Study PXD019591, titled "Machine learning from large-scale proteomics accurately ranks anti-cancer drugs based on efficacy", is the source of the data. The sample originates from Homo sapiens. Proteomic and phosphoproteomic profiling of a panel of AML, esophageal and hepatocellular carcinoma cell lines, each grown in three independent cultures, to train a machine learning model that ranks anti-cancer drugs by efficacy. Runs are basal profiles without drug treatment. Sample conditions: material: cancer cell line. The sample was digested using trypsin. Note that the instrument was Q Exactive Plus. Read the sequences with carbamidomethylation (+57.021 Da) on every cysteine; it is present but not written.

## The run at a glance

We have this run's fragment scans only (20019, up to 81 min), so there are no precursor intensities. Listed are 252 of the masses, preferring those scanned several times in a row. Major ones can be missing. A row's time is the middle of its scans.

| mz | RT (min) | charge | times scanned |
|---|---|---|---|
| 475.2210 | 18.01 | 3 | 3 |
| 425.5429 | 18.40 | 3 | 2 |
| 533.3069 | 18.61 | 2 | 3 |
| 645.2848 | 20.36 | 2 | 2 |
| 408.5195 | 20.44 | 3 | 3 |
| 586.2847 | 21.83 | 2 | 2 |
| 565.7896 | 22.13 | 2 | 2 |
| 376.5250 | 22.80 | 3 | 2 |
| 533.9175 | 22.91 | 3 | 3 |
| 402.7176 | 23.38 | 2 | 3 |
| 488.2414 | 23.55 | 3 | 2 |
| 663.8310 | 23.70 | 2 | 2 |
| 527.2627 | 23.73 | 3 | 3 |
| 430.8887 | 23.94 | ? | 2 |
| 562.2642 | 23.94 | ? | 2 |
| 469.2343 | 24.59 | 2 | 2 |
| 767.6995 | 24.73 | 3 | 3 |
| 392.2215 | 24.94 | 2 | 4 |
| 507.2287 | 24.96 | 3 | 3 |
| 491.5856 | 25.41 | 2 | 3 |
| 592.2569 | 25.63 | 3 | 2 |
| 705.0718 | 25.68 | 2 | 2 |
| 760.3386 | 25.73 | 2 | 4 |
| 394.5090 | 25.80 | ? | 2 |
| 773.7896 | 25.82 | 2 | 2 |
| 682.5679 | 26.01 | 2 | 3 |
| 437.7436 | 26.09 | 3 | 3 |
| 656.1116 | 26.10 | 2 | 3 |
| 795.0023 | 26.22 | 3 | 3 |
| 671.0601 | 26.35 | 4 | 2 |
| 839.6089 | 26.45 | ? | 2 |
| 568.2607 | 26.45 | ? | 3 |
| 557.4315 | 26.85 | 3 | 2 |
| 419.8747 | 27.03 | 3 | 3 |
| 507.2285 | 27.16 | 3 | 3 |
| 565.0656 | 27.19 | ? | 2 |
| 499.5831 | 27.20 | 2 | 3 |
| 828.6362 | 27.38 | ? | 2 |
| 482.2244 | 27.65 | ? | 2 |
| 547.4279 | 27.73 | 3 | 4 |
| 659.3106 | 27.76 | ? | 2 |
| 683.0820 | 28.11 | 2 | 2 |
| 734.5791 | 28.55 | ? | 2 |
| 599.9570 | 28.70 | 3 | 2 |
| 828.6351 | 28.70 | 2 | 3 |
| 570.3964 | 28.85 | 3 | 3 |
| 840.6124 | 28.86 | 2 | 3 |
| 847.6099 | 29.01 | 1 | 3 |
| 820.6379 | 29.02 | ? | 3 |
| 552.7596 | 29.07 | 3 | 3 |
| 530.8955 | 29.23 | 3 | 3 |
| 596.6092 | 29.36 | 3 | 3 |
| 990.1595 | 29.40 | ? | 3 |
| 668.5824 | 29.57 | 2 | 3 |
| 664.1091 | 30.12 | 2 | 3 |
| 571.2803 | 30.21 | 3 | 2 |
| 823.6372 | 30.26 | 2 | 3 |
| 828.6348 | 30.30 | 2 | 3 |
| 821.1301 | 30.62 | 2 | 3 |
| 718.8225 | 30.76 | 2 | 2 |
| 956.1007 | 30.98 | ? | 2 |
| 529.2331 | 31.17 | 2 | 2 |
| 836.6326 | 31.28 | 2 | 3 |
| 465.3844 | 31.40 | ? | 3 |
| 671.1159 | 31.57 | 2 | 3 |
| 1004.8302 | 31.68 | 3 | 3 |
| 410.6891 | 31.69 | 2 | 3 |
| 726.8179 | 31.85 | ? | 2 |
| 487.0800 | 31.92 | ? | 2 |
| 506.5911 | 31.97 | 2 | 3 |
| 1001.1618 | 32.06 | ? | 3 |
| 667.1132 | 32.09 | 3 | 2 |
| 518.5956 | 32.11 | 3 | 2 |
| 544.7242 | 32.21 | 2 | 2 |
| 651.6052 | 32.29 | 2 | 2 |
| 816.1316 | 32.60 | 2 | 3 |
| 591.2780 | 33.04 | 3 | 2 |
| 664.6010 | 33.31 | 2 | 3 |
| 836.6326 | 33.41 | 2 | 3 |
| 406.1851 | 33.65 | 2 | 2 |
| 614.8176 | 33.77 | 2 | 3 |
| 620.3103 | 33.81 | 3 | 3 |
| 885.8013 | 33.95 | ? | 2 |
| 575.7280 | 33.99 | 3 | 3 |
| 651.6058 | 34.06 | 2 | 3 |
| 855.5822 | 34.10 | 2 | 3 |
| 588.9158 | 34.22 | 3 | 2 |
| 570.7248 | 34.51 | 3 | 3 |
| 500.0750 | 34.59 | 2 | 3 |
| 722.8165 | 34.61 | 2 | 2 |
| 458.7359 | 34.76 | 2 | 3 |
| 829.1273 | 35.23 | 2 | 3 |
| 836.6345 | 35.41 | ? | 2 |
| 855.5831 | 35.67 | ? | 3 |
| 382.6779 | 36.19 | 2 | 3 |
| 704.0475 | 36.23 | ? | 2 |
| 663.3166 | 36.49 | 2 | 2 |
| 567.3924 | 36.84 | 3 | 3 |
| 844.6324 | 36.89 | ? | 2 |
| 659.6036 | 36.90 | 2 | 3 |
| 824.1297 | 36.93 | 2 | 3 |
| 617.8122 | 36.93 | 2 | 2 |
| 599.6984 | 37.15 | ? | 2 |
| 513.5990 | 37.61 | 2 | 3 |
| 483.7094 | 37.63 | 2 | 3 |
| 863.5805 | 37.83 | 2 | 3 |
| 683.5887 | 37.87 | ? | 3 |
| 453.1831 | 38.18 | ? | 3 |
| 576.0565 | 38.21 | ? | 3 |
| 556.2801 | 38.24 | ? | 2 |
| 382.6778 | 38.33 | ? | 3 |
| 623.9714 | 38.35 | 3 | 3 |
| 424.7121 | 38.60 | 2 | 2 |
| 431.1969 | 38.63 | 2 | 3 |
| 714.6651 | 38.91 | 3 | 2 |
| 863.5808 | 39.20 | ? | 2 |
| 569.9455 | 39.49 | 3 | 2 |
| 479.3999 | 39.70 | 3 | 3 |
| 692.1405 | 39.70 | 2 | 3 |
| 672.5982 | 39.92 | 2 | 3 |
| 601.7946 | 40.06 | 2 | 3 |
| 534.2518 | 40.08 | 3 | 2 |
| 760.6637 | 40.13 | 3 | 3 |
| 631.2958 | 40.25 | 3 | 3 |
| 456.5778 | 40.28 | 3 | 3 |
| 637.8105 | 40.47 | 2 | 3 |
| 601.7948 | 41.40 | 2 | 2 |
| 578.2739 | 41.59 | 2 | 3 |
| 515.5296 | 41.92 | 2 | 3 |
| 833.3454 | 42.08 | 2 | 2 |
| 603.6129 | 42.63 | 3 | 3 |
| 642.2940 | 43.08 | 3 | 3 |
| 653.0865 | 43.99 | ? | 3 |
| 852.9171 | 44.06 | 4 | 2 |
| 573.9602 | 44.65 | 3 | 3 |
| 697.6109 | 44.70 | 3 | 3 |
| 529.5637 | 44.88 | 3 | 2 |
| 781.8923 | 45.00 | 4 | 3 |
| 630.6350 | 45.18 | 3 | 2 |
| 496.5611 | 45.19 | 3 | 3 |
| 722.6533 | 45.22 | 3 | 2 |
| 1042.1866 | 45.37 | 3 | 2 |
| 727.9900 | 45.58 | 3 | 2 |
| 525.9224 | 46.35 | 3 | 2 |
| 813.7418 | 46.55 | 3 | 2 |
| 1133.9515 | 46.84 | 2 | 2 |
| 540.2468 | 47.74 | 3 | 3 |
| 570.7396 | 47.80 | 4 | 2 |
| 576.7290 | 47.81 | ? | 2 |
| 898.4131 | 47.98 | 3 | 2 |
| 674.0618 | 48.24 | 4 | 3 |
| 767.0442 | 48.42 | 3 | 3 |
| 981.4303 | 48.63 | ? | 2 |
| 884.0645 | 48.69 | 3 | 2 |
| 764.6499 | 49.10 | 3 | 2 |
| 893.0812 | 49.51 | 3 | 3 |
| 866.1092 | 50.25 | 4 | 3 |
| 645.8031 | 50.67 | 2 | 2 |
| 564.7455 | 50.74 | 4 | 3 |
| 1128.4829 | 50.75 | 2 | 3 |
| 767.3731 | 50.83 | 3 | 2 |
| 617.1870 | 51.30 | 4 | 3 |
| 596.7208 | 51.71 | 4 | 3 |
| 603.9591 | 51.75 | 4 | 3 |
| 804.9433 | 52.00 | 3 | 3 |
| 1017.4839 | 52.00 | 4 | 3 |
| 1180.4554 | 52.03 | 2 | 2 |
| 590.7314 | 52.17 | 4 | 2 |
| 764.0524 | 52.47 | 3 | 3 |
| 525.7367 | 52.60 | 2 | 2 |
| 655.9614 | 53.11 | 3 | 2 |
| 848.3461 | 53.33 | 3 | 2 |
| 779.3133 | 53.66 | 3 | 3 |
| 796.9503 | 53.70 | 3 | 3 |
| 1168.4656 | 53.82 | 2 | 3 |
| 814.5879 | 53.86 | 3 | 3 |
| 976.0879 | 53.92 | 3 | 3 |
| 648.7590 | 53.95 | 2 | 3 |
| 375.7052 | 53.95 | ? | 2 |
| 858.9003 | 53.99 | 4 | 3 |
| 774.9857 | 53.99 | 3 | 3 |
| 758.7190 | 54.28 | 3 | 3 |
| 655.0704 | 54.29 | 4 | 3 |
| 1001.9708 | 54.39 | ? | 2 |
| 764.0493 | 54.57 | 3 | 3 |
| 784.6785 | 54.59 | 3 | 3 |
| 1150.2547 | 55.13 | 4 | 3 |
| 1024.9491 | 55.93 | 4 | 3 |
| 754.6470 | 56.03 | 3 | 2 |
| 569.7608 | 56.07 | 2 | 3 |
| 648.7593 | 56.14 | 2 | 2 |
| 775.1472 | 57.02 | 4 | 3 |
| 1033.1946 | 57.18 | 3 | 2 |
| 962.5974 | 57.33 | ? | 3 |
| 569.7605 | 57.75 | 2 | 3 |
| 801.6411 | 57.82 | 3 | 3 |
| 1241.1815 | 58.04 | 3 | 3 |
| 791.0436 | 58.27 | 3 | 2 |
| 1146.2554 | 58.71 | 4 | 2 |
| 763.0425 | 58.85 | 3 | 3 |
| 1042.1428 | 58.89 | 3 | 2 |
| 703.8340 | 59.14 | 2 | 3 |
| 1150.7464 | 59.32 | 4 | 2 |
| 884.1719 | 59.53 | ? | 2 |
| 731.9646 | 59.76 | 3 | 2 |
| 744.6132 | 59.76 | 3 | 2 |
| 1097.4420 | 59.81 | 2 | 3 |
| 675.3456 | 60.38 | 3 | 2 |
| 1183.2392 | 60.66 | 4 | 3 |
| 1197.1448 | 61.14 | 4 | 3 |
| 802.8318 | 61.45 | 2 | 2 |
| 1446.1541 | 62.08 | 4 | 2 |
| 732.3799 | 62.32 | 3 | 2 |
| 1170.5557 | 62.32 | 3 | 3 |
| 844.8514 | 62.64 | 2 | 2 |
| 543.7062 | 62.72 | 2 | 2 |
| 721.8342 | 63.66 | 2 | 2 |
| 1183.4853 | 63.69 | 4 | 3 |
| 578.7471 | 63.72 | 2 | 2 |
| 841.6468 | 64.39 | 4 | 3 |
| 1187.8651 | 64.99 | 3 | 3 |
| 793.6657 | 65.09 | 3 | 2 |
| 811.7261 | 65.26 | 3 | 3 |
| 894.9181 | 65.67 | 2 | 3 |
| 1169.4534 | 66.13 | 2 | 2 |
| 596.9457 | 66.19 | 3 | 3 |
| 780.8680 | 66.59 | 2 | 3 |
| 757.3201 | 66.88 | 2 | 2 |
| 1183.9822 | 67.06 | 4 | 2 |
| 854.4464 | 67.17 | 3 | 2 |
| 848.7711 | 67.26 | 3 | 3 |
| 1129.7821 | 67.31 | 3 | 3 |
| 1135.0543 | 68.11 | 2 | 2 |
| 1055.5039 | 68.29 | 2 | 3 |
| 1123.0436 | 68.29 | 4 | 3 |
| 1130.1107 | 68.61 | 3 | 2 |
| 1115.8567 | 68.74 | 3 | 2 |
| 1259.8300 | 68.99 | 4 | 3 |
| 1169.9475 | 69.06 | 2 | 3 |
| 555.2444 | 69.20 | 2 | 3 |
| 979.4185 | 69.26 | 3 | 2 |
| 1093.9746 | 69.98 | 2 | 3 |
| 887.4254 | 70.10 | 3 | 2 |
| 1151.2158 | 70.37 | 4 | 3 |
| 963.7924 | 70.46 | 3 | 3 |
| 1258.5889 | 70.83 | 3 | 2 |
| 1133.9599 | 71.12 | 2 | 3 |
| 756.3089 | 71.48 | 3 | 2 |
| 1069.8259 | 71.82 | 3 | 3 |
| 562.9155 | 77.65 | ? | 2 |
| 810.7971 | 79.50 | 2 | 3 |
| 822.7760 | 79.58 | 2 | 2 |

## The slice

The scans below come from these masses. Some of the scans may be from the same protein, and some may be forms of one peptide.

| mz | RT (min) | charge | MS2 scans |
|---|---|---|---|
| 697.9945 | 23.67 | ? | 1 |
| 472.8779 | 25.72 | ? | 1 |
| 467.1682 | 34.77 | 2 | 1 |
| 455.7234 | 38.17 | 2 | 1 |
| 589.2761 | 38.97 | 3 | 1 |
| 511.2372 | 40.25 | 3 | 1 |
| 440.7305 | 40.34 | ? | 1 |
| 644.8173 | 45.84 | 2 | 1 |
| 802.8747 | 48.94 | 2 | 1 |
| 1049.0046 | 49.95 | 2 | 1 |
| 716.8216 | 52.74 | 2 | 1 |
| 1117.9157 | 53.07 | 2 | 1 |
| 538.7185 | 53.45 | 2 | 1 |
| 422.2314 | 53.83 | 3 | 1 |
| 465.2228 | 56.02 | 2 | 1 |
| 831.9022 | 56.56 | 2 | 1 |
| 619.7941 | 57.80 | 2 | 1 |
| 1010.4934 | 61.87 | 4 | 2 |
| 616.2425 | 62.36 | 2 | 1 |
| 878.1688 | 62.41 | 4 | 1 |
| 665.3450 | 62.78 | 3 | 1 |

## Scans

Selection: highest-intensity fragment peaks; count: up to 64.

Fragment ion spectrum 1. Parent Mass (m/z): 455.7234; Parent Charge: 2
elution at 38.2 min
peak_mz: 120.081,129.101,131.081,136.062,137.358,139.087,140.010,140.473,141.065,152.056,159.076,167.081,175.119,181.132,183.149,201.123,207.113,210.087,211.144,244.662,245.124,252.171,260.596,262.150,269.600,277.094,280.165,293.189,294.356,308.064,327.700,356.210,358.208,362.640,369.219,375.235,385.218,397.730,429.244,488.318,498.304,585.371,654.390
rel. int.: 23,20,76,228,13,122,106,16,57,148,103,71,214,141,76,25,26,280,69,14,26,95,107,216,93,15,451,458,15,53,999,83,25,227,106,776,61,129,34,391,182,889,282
Potential peptides: {"GTS[Phospho]PLLSR": "99%"}
From: La-related protein 6 (LARP6, Q9BRS8)
Peak identities:
* 131.081 = a2
* 141.065 = b2-H2O
* 159.076 = b2
* 175.119 = y1
* 183.149 = internal PL-CO
* 201.123 = internal LS
* 211.144 = internal PL
* 244.662 = y4 2+
* 245.124 = y2-NH3
* 262.150 = y2
* 293.189 = y5 2+
* 308.064 = b3-H2O
* 327.700 = y6-H3PO4 2+
* 358.208 = y3-NH3
* 375.235 = y3
* 488.318 = y4
* 585.371 = y5
* 654.390 = y6-H3PO4

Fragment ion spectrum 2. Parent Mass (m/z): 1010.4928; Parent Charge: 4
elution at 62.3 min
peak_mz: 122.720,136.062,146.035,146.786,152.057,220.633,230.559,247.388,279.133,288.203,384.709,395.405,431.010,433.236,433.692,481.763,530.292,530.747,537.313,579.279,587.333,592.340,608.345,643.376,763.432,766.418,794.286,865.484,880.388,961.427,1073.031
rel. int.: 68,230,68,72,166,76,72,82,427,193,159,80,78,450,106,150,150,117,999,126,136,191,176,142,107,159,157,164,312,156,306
Potential peptides: {"GS[Phospho]PPRPPPPPPLLGTVSS[Phospho]PSSSPTHLWTGEVSAAPPPAR": "50%", "GS[Phospho]PPRPPPPPPLLGTVS[Phospho]SPSSSPTHLWTGEVSAAPPPAR": "10%", "GS[Phospho]PPRPPPPPPLLGTVSSPSSS[Phospho]PTHLWTGEVSAAPPPAR": "10%", "GS[Phospho]PPRPPPPPPLLGT[Phospho]VSSPSSSPTHLWTGEVSAAPPPAR": "5%"}
From: Protein FAM117B (FAM117B, Q6P1L5), if the peptide is right
Peak identities (best match):
* 220.633 = y4 2+
* 384.709 = b8-H3PO4 2+
* 433.236 = b9-H3PO4 2+
* 433.692 = b8 2+
* 481.763 = b10-H3PO4 2+
* 530.292 = b11-H3PO4 2+
* 530.747 = b10 2+
* 537.313 = y5
* 579.279 = b11 2+
* 608.345 = y6
* 643.376 = b13-H3PO4 2+
* 766.418 = y8
* 865.484 = y9
* 1073.031 = y21 2+

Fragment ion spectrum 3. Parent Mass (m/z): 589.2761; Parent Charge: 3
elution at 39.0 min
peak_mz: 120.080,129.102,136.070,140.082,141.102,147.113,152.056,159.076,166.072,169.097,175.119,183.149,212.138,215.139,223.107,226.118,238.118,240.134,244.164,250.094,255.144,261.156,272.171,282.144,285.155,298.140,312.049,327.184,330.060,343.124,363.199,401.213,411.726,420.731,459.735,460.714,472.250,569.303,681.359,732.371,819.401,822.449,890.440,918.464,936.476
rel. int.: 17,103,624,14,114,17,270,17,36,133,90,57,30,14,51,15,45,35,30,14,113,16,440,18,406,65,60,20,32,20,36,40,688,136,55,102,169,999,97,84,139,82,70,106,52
Potential peptides: {"S[Phospho]SDAKPLPASYPAEPR": "55%", "SS[Phospho]DAKPLPASYPAEPR": "40%"}
From: Junctional cadherin 5-associated protein (JCAD, Q9P266)
Peak identities (best match):
* 141.102 = internal PA-CO
* 159.076 = internal AS
* 169.097 = internal PA
* 175.119 = y1
* 255.144 = y2-NH3
* 272.171 = y2
* 285.155 = y5 2+
* 298.140 = internal PAE
* 343.124 = b4-H3PO4
* 401.213 = y3
* 472.250 = y4
* 569.303 = y5
* 681.359 = b7-H3PO4
* 732.371 = y6
* 819.401 = y7
* 890.440 = y8
* 936.476 = b10-H3PO4

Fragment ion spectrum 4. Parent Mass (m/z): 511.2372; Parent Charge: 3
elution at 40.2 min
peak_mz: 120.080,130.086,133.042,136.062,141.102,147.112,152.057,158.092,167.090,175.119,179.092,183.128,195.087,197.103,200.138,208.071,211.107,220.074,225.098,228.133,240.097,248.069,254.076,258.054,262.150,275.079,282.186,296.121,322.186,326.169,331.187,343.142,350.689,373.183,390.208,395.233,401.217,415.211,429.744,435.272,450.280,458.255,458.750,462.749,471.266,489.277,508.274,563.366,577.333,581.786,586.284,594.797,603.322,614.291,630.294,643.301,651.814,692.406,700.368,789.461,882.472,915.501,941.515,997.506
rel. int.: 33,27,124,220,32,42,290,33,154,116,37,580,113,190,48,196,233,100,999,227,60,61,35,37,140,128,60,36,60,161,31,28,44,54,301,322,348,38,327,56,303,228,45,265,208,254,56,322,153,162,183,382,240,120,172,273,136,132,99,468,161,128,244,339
Potential peptides: {"LNCSTS[Phospho]PEIFRK": "85%", "LNCS[Phospho]TSPEIFRK": "10%"}
From: La-related protein 6 (LARP6, Q9BRS8)
Peak identities (best match):
* 120.080 = immonium F
* 130.086 = y1-NH3
* 133.042 = immonium C(cam)
* 147.112 = y1
* 200.138 = a2
* 211.107 = b2-NH3
* 228.133 = b2
* 282.186 = y4 2+
* 395.233 = y6 2+
* 429.744 = y7-H3PO4 2+
* 450.280 = y3
* 563.366 = y4
* 692.406 = y5
* 789.461 = y6

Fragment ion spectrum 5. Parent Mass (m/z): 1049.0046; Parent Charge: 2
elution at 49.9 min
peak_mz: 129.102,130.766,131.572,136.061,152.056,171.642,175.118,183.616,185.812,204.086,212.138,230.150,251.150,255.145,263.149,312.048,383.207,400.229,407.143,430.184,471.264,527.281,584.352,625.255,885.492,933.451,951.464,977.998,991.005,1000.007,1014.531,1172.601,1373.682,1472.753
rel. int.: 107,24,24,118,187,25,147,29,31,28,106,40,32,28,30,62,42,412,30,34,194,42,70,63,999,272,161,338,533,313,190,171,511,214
Potential peptides: {"KTS[Phospho]LDVSNSAEPGFLAPGAR": "85%", "KT[Phospho]SLDVSNSAEPGFLAPGAR": "10%"}
From: Neuron navigator 1 (NAV1, Q8NEY1)
Peak identities (best match):
* 175.118 = y1
* 212.138 = b2-H2O
* 230.150 = b2
* 383.207 = y4-NH3
* 400.229 = y4
* 471.264 = y5
* 527.281 = b5-H3PO4
* 584.352 = y6
* 625.255 = b5
* 885.492 = y9
* 1000.007 = prec-H3PO4 2+
* 1014.531 = y10
* 1172.601 = y12
* 1373.682 = y14
* 1472.753 = y15

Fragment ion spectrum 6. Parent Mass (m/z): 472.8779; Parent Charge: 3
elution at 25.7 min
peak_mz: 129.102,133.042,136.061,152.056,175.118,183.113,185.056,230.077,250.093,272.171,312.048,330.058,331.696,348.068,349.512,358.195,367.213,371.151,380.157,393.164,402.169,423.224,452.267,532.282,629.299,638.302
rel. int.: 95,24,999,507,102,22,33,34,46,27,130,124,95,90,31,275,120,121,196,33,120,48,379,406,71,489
Potential peptides: {"AS[Phospho]DCGLAPHRPR": "99%"}
From: SH2 domain-containing protein 5 (SH2D5, Q6ZV89)
Peak identities:
* 133.042 = immonium C(cam)
* 175.118 = y1
* 272.171 = y2
* 331.696 = y5 2+
* 367.213 = y6 2+
* 452.267 = y8 2+
* 532.282 = y9 2+

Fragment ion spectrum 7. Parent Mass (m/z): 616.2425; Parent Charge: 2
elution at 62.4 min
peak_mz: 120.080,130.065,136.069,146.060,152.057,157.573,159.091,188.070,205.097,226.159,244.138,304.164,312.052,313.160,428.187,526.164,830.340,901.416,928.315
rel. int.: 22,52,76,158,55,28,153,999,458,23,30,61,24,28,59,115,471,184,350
Potential peptides: {"RSS[Phospho]DSWEVW": "90%", "RS[Phospho]SDSWEVW": "10%"}
From: ADP-ribosylation factor GTPase-activating protein 1 (ARFGAP1, Q8N6T3)
Peak identities (best match):
* 159.091 = immonium W
* 205.097 = y1
* 244.138 = b2
* 304.164 = y2
* 313.160 = b3-H3PO4
* 428.187 = b4-H3PO4
* 526.164 = b4
* 830.340 = b7-H3PO4
* 928.315 = b7

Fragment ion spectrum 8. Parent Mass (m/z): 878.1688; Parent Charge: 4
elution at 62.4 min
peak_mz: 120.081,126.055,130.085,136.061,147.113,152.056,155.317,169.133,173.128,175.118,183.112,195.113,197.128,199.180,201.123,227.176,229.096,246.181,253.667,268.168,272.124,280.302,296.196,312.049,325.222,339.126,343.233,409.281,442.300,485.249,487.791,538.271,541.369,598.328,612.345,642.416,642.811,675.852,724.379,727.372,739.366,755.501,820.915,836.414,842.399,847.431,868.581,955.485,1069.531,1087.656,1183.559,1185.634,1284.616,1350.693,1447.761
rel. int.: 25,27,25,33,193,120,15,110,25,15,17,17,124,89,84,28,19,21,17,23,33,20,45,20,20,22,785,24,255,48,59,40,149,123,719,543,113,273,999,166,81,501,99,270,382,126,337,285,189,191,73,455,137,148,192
Potential peptides: {"RAEQIEDINNTGTESASEEGDDS[Phospho]LLITVVPVK": "30%", "RAEQIEDINNTGTES[Phospho]ASEEGDDSLLITVVPVK": "25%", "RAEQIEDINNTGTESAS[Phospho]EEGDDSLLITVVPVK": "25%", "RAEQIEDINNTGT[Phospho]ESASEEGDDSLLITVVPVK": "15%"}
From: Nexilin (NEXN, Q0ZGT2)
Peak identities (best match):
* 130.085 = y1-NH3
* 147.113 = y1
* 169.133 = internal VP-CO
* 173.128 = internal TV-CO
* 183.112 = internal TV-H2O
* 197.128 = internal VP
* 199.180 = internal LL-CO
* 201.123 = internal TV
* 227.176 = internal LL
* 246.181 = y2
* 296.196 = internal VVP
* 325.222 = y3-H2O
* 343.233 = y3
* 442.300 = y4
* 485.249 = b4
* 541.369 = y5
* 598.328 = b5
* 642.416 = y6
* 642.811 = b11 2+
* 727.372 = b6
* 755.501 = y7
* 842.399 = b7
* 868.581 = y8
* 955.485 = b8
* 1069.531 = b9
* 1183.559 = b10
* 1284.616 = b11

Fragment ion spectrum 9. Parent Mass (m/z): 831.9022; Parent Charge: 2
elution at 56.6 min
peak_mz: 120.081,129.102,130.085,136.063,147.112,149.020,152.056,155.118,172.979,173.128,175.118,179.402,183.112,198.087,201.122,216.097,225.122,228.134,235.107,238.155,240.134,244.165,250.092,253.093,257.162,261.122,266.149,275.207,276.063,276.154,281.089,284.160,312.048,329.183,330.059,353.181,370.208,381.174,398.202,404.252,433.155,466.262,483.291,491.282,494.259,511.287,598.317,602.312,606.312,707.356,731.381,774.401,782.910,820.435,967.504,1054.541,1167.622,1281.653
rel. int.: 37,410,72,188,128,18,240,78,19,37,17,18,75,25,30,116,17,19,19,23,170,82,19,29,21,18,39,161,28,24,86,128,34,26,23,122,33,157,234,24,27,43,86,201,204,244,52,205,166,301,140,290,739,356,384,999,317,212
Potential peptides: {"S[Phospho]LTNLSFLTDSEKK": "95%"}
From: Neuron navigator 1 (NAV1, Q8NEY1)
Peak identities:
* 120.081 = immonium F
* 129.102 = y1-H2O
* 130.085 = y1-NH3
* 147.112 = y1
* 173.128 = internal LS-CO
* 183.112 = b2-H3PO4
* 198.087 = internal TN-H2O
* 201.122 = internal LS
* 216.097 = internal TN
* 228.134 = internal NL
* 235.107 = internal SF
* 253.093 = a2
* 275.207 = y2
* 281.089 = b2
* 284.160 = b3-H3PO4
* 329.183 = internal LTN
* 398.202 = b4-H3PO4
* 404.252 = y3
* 433.155 = internal TDSE
* 491.282 = y4
* 511.287 = b5-H3PO4
* 598.317 = b6-H3PO4
* 606.312 = y5
* 707.356 = y6
* 782.910 = prec-H3PO4 2+
* 820.435 = y7
* 967.504 = y8
* 1054.541 = y9
* 1167.622 = y10

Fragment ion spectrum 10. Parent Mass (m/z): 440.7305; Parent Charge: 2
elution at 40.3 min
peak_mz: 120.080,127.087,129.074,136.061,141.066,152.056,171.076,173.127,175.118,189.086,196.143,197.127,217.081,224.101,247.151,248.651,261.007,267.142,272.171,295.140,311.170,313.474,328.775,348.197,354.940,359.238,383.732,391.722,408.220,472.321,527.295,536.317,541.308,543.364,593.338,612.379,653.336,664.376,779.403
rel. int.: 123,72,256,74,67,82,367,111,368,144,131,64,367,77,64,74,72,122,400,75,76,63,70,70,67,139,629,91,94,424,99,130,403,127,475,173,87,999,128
Potential peptides: {"TDAGFTLR": "90%"}
From: Vinculin (VCL, P18206)
Peak identities:
* 120.080 = immonium F
* 175.118 = y1
* 189.086 = a2
* 217.081 = b2
* 536.317 = y4
* 593.338 = y5
* 664.376 = y6
* 779.403 = y7

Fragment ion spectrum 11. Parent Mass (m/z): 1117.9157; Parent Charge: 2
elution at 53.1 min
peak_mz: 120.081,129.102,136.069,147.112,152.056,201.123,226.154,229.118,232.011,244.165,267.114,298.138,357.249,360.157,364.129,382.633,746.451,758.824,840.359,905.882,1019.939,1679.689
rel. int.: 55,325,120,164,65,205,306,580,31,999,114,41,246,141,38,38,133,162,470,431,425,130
Potential peptides: {"VEMYS[Phospho]GS[Phospho]DDDDDFNKLPK": "55%", "VEMY[Phospho]SGS[Phospho]DDDDDFNKLPK": "20%", "VEMY[Phospho]S[Phospho]GSDDDDDFNKLPK": "15%"}
From: Eukaryotic translation initiation factor 5B (EIF5B, O60841)
Peak identities (best match):
* 120.081 = immonium F
* 129.102 = y1-H2O
* 147.112 = y1
* 201.123 = a2
* 226.154 = y2-H2O
* 229.118 = b2
* 244.165 = y2
* 357.249 = y3
* 360.157 = b3
* 746.451 = y6

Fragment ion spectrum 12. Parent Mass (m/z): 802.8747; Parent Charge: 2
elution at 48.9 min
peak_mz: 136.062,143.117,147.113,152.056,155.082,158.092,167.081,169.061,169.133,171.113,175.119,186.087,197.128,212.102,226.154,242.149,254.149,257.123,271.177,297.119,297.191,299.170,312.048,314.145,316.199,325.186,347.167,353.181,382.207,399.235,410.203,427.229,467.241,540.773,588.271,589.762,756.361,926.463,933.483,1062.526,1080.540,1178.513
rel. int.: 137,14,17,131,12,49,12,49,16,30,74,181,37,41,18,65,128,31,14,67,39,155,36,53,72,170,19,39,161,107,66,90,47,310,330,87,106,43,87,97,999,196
Potential peptides: {"GQAGLPGGLVS[Phospho]PGSGDR": "99%"}
From: Junctional cadherin 5-associated protein (JCAD, Q9P266)
Peak identities:
* 143.117 = internal GL-CO
* 155.082 = internal PG
* 158.092 = a2
* 169.061 = b2-NH3
* 171.113 = internal GL
* 175.119 = y1
* 186.087 = b2
* 212.102 = internal PGG
* 242.149 = internal AGL
* 257.123 = b3
* 297.119 = b4-NH3
* 314.145 = b4
* 325.186 = internal GLPG
* 347.167 = y3
* 399.235 = a5
* 410.203 = b5-NH3
* 427.229 = b5
* 540.773 = y12-H3PO4 2+
* 588.271 = y6
* 589.762 = y12 2+
* 756.361 = y8-H3PO4
* 926.463 = y10-H3PO4
* 1080.540 = y12-H3PO4
* 1178.513 = y12

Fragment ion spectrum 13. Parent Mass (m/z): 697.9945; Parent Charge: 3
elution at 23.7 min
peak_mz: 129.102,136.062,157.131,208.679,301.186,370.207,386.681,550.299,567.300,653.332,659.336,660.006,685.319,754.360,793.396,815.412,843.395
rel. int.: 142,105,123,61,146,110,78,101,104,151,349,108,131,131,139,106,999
Potential peptides: {"RVGEQDSAPTQEKPTS[Phospho]PGK": "80%", "RVGEQDSAPTQEKPT[Phospho]SPGK": "5%"}
From: Sorbin and SH3 domain-containing protein 1 (SORBS1, Q9BX66)
Peak identities (best match):
* 129.102 = y1-H2O
* 301.186 = y3
* 370.207 = y4-H3PO4
* 386.681 = b7 2+
* 685.319 = b6
* 754.360 = b7-H2O
* 843.395 = b8

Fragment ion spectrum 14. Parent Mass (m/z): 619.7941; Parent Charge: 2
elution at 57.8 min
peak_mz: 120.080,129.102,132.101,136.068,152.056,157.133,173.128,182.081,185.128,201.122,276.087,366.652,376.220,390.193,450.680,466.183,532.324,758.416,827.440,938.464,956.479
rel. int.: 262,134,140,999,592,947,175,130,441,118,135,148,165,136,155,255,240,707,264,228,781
Potential peptides: {"ALES[Phospho]PERPFL": "99%"}
From: Phosphoglycerate kinase 1 (PGK1, P00558)
Peak identities:
* 120.080 = immonium F
* 132.101 = y1
* 157.133 = a2
* 185.128 = b2
* 376.220 = y3
* 532.324 = y4
* 758.416 = y6
* 827.440 = y7-H3PO4
* 956.479 = y8-H3PO4

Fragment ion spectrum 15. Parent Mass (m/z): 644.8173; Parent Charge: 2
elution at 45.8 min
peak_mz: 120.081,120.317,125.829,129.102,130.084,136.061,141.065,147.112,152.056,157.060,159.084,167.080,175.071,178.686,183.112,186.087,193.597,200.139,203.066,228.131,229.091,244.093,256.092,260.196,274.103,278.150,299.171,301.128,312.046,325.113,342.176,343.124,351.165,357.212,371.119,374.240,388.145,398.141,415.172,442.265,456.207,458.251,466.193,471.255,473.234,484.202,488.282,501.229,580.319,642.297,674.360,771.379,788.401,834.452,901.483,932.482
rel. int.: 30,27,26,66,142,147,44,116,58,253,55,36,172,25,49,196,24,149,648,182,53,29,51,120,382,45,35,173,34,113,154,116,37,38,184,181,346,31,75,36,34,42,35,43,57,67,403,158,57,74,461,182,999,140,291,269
Potential peptides: {"SDANINWNNLK": "99%"}
From: Serotransferrin (TF, Q29443, Bos taurus), a common contaminant
Peak identities:
* 129.102 = y1-H2O
* 130.084 = y1-NH3
* 147.112 = y1
* 175.071 = a2
* 186.087 = internal AN
* 203.066 = b2
* 229.091 = internal NN
* 256.092 = b3-H2O
* 260.196 = y2
* 274.103 = b3
* 299.171 = internal ANI
* 301.128 = internal NW
* 342.176 = internal NIN
* 357.212 = y3-NH3
* 371.119 = b4-NH3
* 374.240 = y3
* 388.145 = b4
* 415.172 = internal NWN
* 471.255 = y4-NH3
* 473.234 = a5
* 484.202 = b5-NH3
* 488.282 = y4
* 501.229 = b5
* 674.360 = y5
* 771.379 = y6-NH3
* 788.401 = y6
* 901.483 = y7

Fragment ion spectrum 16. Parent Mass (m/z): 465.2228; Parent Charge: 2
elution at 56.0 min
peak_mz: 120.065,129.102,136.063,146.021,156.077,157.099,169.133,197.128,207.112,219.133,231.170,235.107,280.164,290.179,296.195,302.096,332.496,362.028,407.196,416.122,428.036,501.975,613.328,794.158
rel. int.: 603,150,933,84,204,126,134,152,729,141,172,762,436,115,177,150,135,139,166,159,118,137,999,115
Potential peptides: {"AYT[Phospho]PVVVT": "98%"}
From: Cyclin-dependent kinase 11A (CDK11A, Q9UQ88) (or a close relative)
Peak identities:
* 120.065 = y1
* 169.133 = internal PV-CO
* 197.128 = internal PV
* 207.112 = a2
* 219.133 = y2
* 235.107 = b2
* 296.195 = internal PVV
* 416.122 = b3
* 613.328 = b6-H3PO4

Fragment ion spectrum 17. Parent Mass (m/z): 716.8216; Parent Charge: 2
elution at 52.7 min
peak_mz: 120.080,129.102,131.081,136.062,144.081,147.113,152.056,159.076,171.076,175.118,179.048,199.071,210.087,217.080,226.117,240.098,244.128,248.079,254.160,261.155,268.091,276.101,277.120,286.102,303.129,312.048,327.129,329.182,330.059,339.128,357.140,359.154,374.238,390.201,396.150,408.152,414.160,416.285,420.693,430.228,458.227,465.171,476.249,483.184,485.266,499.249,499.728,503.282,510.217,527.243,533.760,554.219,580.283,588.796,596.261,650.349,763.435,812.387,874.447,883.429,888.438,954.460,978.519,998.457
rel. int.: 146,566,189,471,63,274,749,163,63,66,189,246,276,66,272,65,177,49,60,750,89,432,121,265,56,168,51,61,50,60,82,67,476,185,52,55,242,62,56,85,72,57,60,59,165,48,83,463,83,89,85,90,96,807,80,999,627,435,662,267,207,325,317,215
Potential peptides: {"ASS[Phospho]ESQIFELNK": "95%"}
From: Melanophilin (MLPH, Q9BV36)
Peak identities:
* 120.080 = immonium F
* 129.102 = y1-H2O
* 131.081 = a2
* 147.113 = y1
* 159.076 = b2
* 199.071 = internal ES-H2O
* 217.080 = internal ES
* 244.128 = y2-NH3
* 261.155 = y2
* 277.120 = internal FE
* 329.182 = internal SQI
* 357.140 = b4-H3PO4
* 374.238 = y3
* 390.201 = internal IFE
* 458.227 = internal ESQI
* 476.249 = internal SQIF
* 485.266 = y4-H2O
* 503.282 = y4
* 588.796 = y10-H3PO4 2+
* 650.349 = y5
* 763.435 = y6
* 978.519 = y8

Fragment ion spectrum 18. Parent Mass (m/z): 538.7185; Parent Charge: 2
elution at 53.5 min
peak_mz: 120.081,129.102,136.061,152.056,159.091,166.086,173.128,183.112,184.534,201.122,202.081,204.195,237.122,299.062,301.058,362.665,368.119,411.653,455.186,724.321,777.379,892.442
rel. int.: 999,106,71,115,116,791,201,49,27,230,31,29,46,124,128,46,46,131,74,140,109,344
Potential peptides: {"SLS[Phospho]PSSNSAF": "40%", "SLSPS[Phospho]SNSAF": "5%", "SLSPSS[Phospho]NSAF": "5%"}
From: Junctional cadherin 5-associated protein (JCAD, Q9P266), if the peptide is right
Peak identities (best match):
* 120.081 = immonium F
* 166.086 = y1
* 173.128 = a2
* 183.112 = b2-H2O
* 201.122 = b2
* 202.081 = internal SN
* 237.122 = y2
* 368.119 = b3

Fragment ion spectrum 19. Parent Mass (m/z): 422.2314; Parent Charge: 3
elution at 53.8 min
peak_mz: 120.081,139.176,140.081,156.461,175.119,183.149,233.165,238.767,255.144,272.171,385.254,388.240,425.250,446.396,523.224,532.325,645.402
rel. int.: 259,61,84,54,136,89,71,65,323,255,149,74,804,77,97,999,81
Potential peptides: {"KS[Phospho]NLPIFLPR": "99%"}
From: Melanophilin (MLPH, Q9BV36)
Peak identities:
* 120.081 = immonium F
* 175.119 = y1
* 255.144 = y2-NH3
* 272.171 = y2
* 385.254 = y3
* 425.250 = b4-H3PO4
* 523.224 = b4
* 532.325 = y4
* 645.402 = y5

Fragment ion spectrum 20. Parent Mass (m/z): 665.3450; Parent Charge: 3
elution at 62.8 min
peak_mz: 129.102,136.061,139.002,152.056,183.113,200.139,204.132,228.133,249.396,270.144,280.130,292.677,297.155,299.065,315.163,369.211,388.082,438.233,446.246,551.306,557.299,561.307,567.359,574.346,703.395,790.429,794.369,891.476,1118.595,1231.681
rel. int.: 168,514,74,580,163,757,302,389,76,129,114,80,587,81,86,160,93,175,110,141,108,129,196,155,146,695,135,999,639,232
Potential peptides: {"NLS[Phospho]PTAVINITSEKLEGK": "95%"}
From: Amyloid beta precursor protein binding family B member 2 (APBB2, Q92870)
Peak identities:
* 129.102 = y1-H2O
* 200.139 = a2
* 204.132 = y2
* 228.133 = b2
* 270.144 = internal PTA
* 297.155 = b3-H3PO4
* 315.163 = y3-H2O
* 369.211 = internal PTAV
* 446.246 = y8 2+
* 574.346 = y5
* 703.395 = y6
* 790.429 = y7
* 891.476 = y8
* 1118.595 = y10
* 1231.681 = y11

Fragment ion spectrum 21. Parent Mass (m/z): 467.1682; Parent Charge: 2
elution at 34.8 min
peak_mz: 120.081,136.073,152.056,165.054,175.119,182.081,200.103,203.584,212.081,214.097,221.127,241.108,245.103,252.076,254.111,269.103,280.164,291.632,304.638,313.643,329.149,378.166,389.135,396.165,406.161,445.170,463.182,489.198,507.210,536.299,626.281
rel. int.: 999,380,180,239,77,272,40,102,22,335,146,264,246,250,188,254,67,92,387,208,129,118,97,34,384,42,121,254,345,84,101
Potential peptides: unknown

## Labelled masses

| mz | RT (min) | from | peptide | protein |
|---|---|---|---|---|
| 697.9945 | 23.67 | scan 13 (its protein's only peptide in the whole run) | RVGEQDSAPTQEKPTS[Phospho]PGK (site uncertain) | SORBS1 (rests on one peptide) |
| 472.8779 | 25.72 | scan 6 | AS[Phospho]DCGLAPHRPR | SH2D5 |
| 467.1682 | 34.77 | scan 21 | unlabelled | - |
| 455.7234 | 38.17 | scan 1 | GTS[Phospho]PLLSR | LARP6 |
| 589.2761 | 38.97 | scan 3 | S[Phospho]SDAKPLPASYPAEPR (site uncertain) | JCAD |
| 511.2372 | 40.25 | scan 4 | LNCSTS[Phospho]PEIFRK (site uncertain) | LARP6 |
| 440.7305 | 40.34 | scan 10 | TDAGFTLR | VCL |
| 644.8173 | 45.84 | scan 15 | SDANINWNNLK | TF of Bos taurus, a contaminant |
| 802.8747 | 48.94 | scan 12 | GQAGLPGGLVS[Phospho]PGSGDR | JCAD |
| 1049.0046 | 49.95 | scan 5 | KTS[Phospho]LDVSNSAEPGFLAPGAR (site uncertain) | NAV1 |
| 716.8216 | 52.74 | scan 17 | ASS[Phospho]ESQIFELNK | MLPH |
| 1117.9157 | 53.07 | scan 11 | VEMYS[Phospho]GS[Phospho]DDDDDFNKLPK (site uncertain) | EIF5B |
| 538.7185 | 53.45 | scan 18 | SLS[Phospho]PSSNSAF (only a guess) | JCAD, if the peptide is right |
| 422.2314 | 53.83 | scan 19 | KS[Phospho]NLPIFLPR | MLPH |
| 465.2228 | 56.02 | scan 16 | AYT[Phospho]PVVVT | CDK11A (or a close relative) |
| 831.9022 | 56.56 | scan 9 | S[Phospho]LTNLSFLTDSEKK | NAV1 |
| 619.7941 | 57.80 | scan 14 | ALES[Phospho]PERPFL | PGK1 |
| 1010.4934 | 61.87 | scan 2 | GS[Phospho]PPRPPPPPPLLGTVSS[Phospho]PSSSPTHLWTGEVSAAPPPAR (uncertain) | FAM117B, if the peptide is right |
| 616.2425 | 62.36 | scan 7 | RSS[Phospho]DSWEVW (site uncertain) | ARFGAP1 |
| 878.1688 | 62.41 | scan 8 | RAEQIEDINNTGTESASEEGDDS[Phospho]LLITVVPVK (site uncertain) | NEXN |
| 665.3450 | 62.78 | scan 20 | NLS[Phospho]PTAVINITSEKLEGK | APBB2 |

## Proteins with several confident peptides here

- Scans 1 and 4: 2 peptides of La-related protein 6 (LARP6, Q9BRS8). These scans cover residues 404-415 and 449-456 of its 491 residues.
- Scans 3 and 12: 2 peptides of Junctional cadherin 5-associated protein (JCAD, Q9P266). These scans cover residues 982-997 and 1294-1310 of its 1359 residues. Scan 18 may belong here too.
- Scans 5 and 9: 2 peptides of Neuron navigator 1 (NAV1, Q8NEY1). These scans cover residues 90-103 and 646-665 of its 1877 residues.
- Scans 17 and 19: 2 peptides of Melanophilin (MLPH, Q9BV36). These scans cover residues 335-346 and 509-518 of its 600 residues.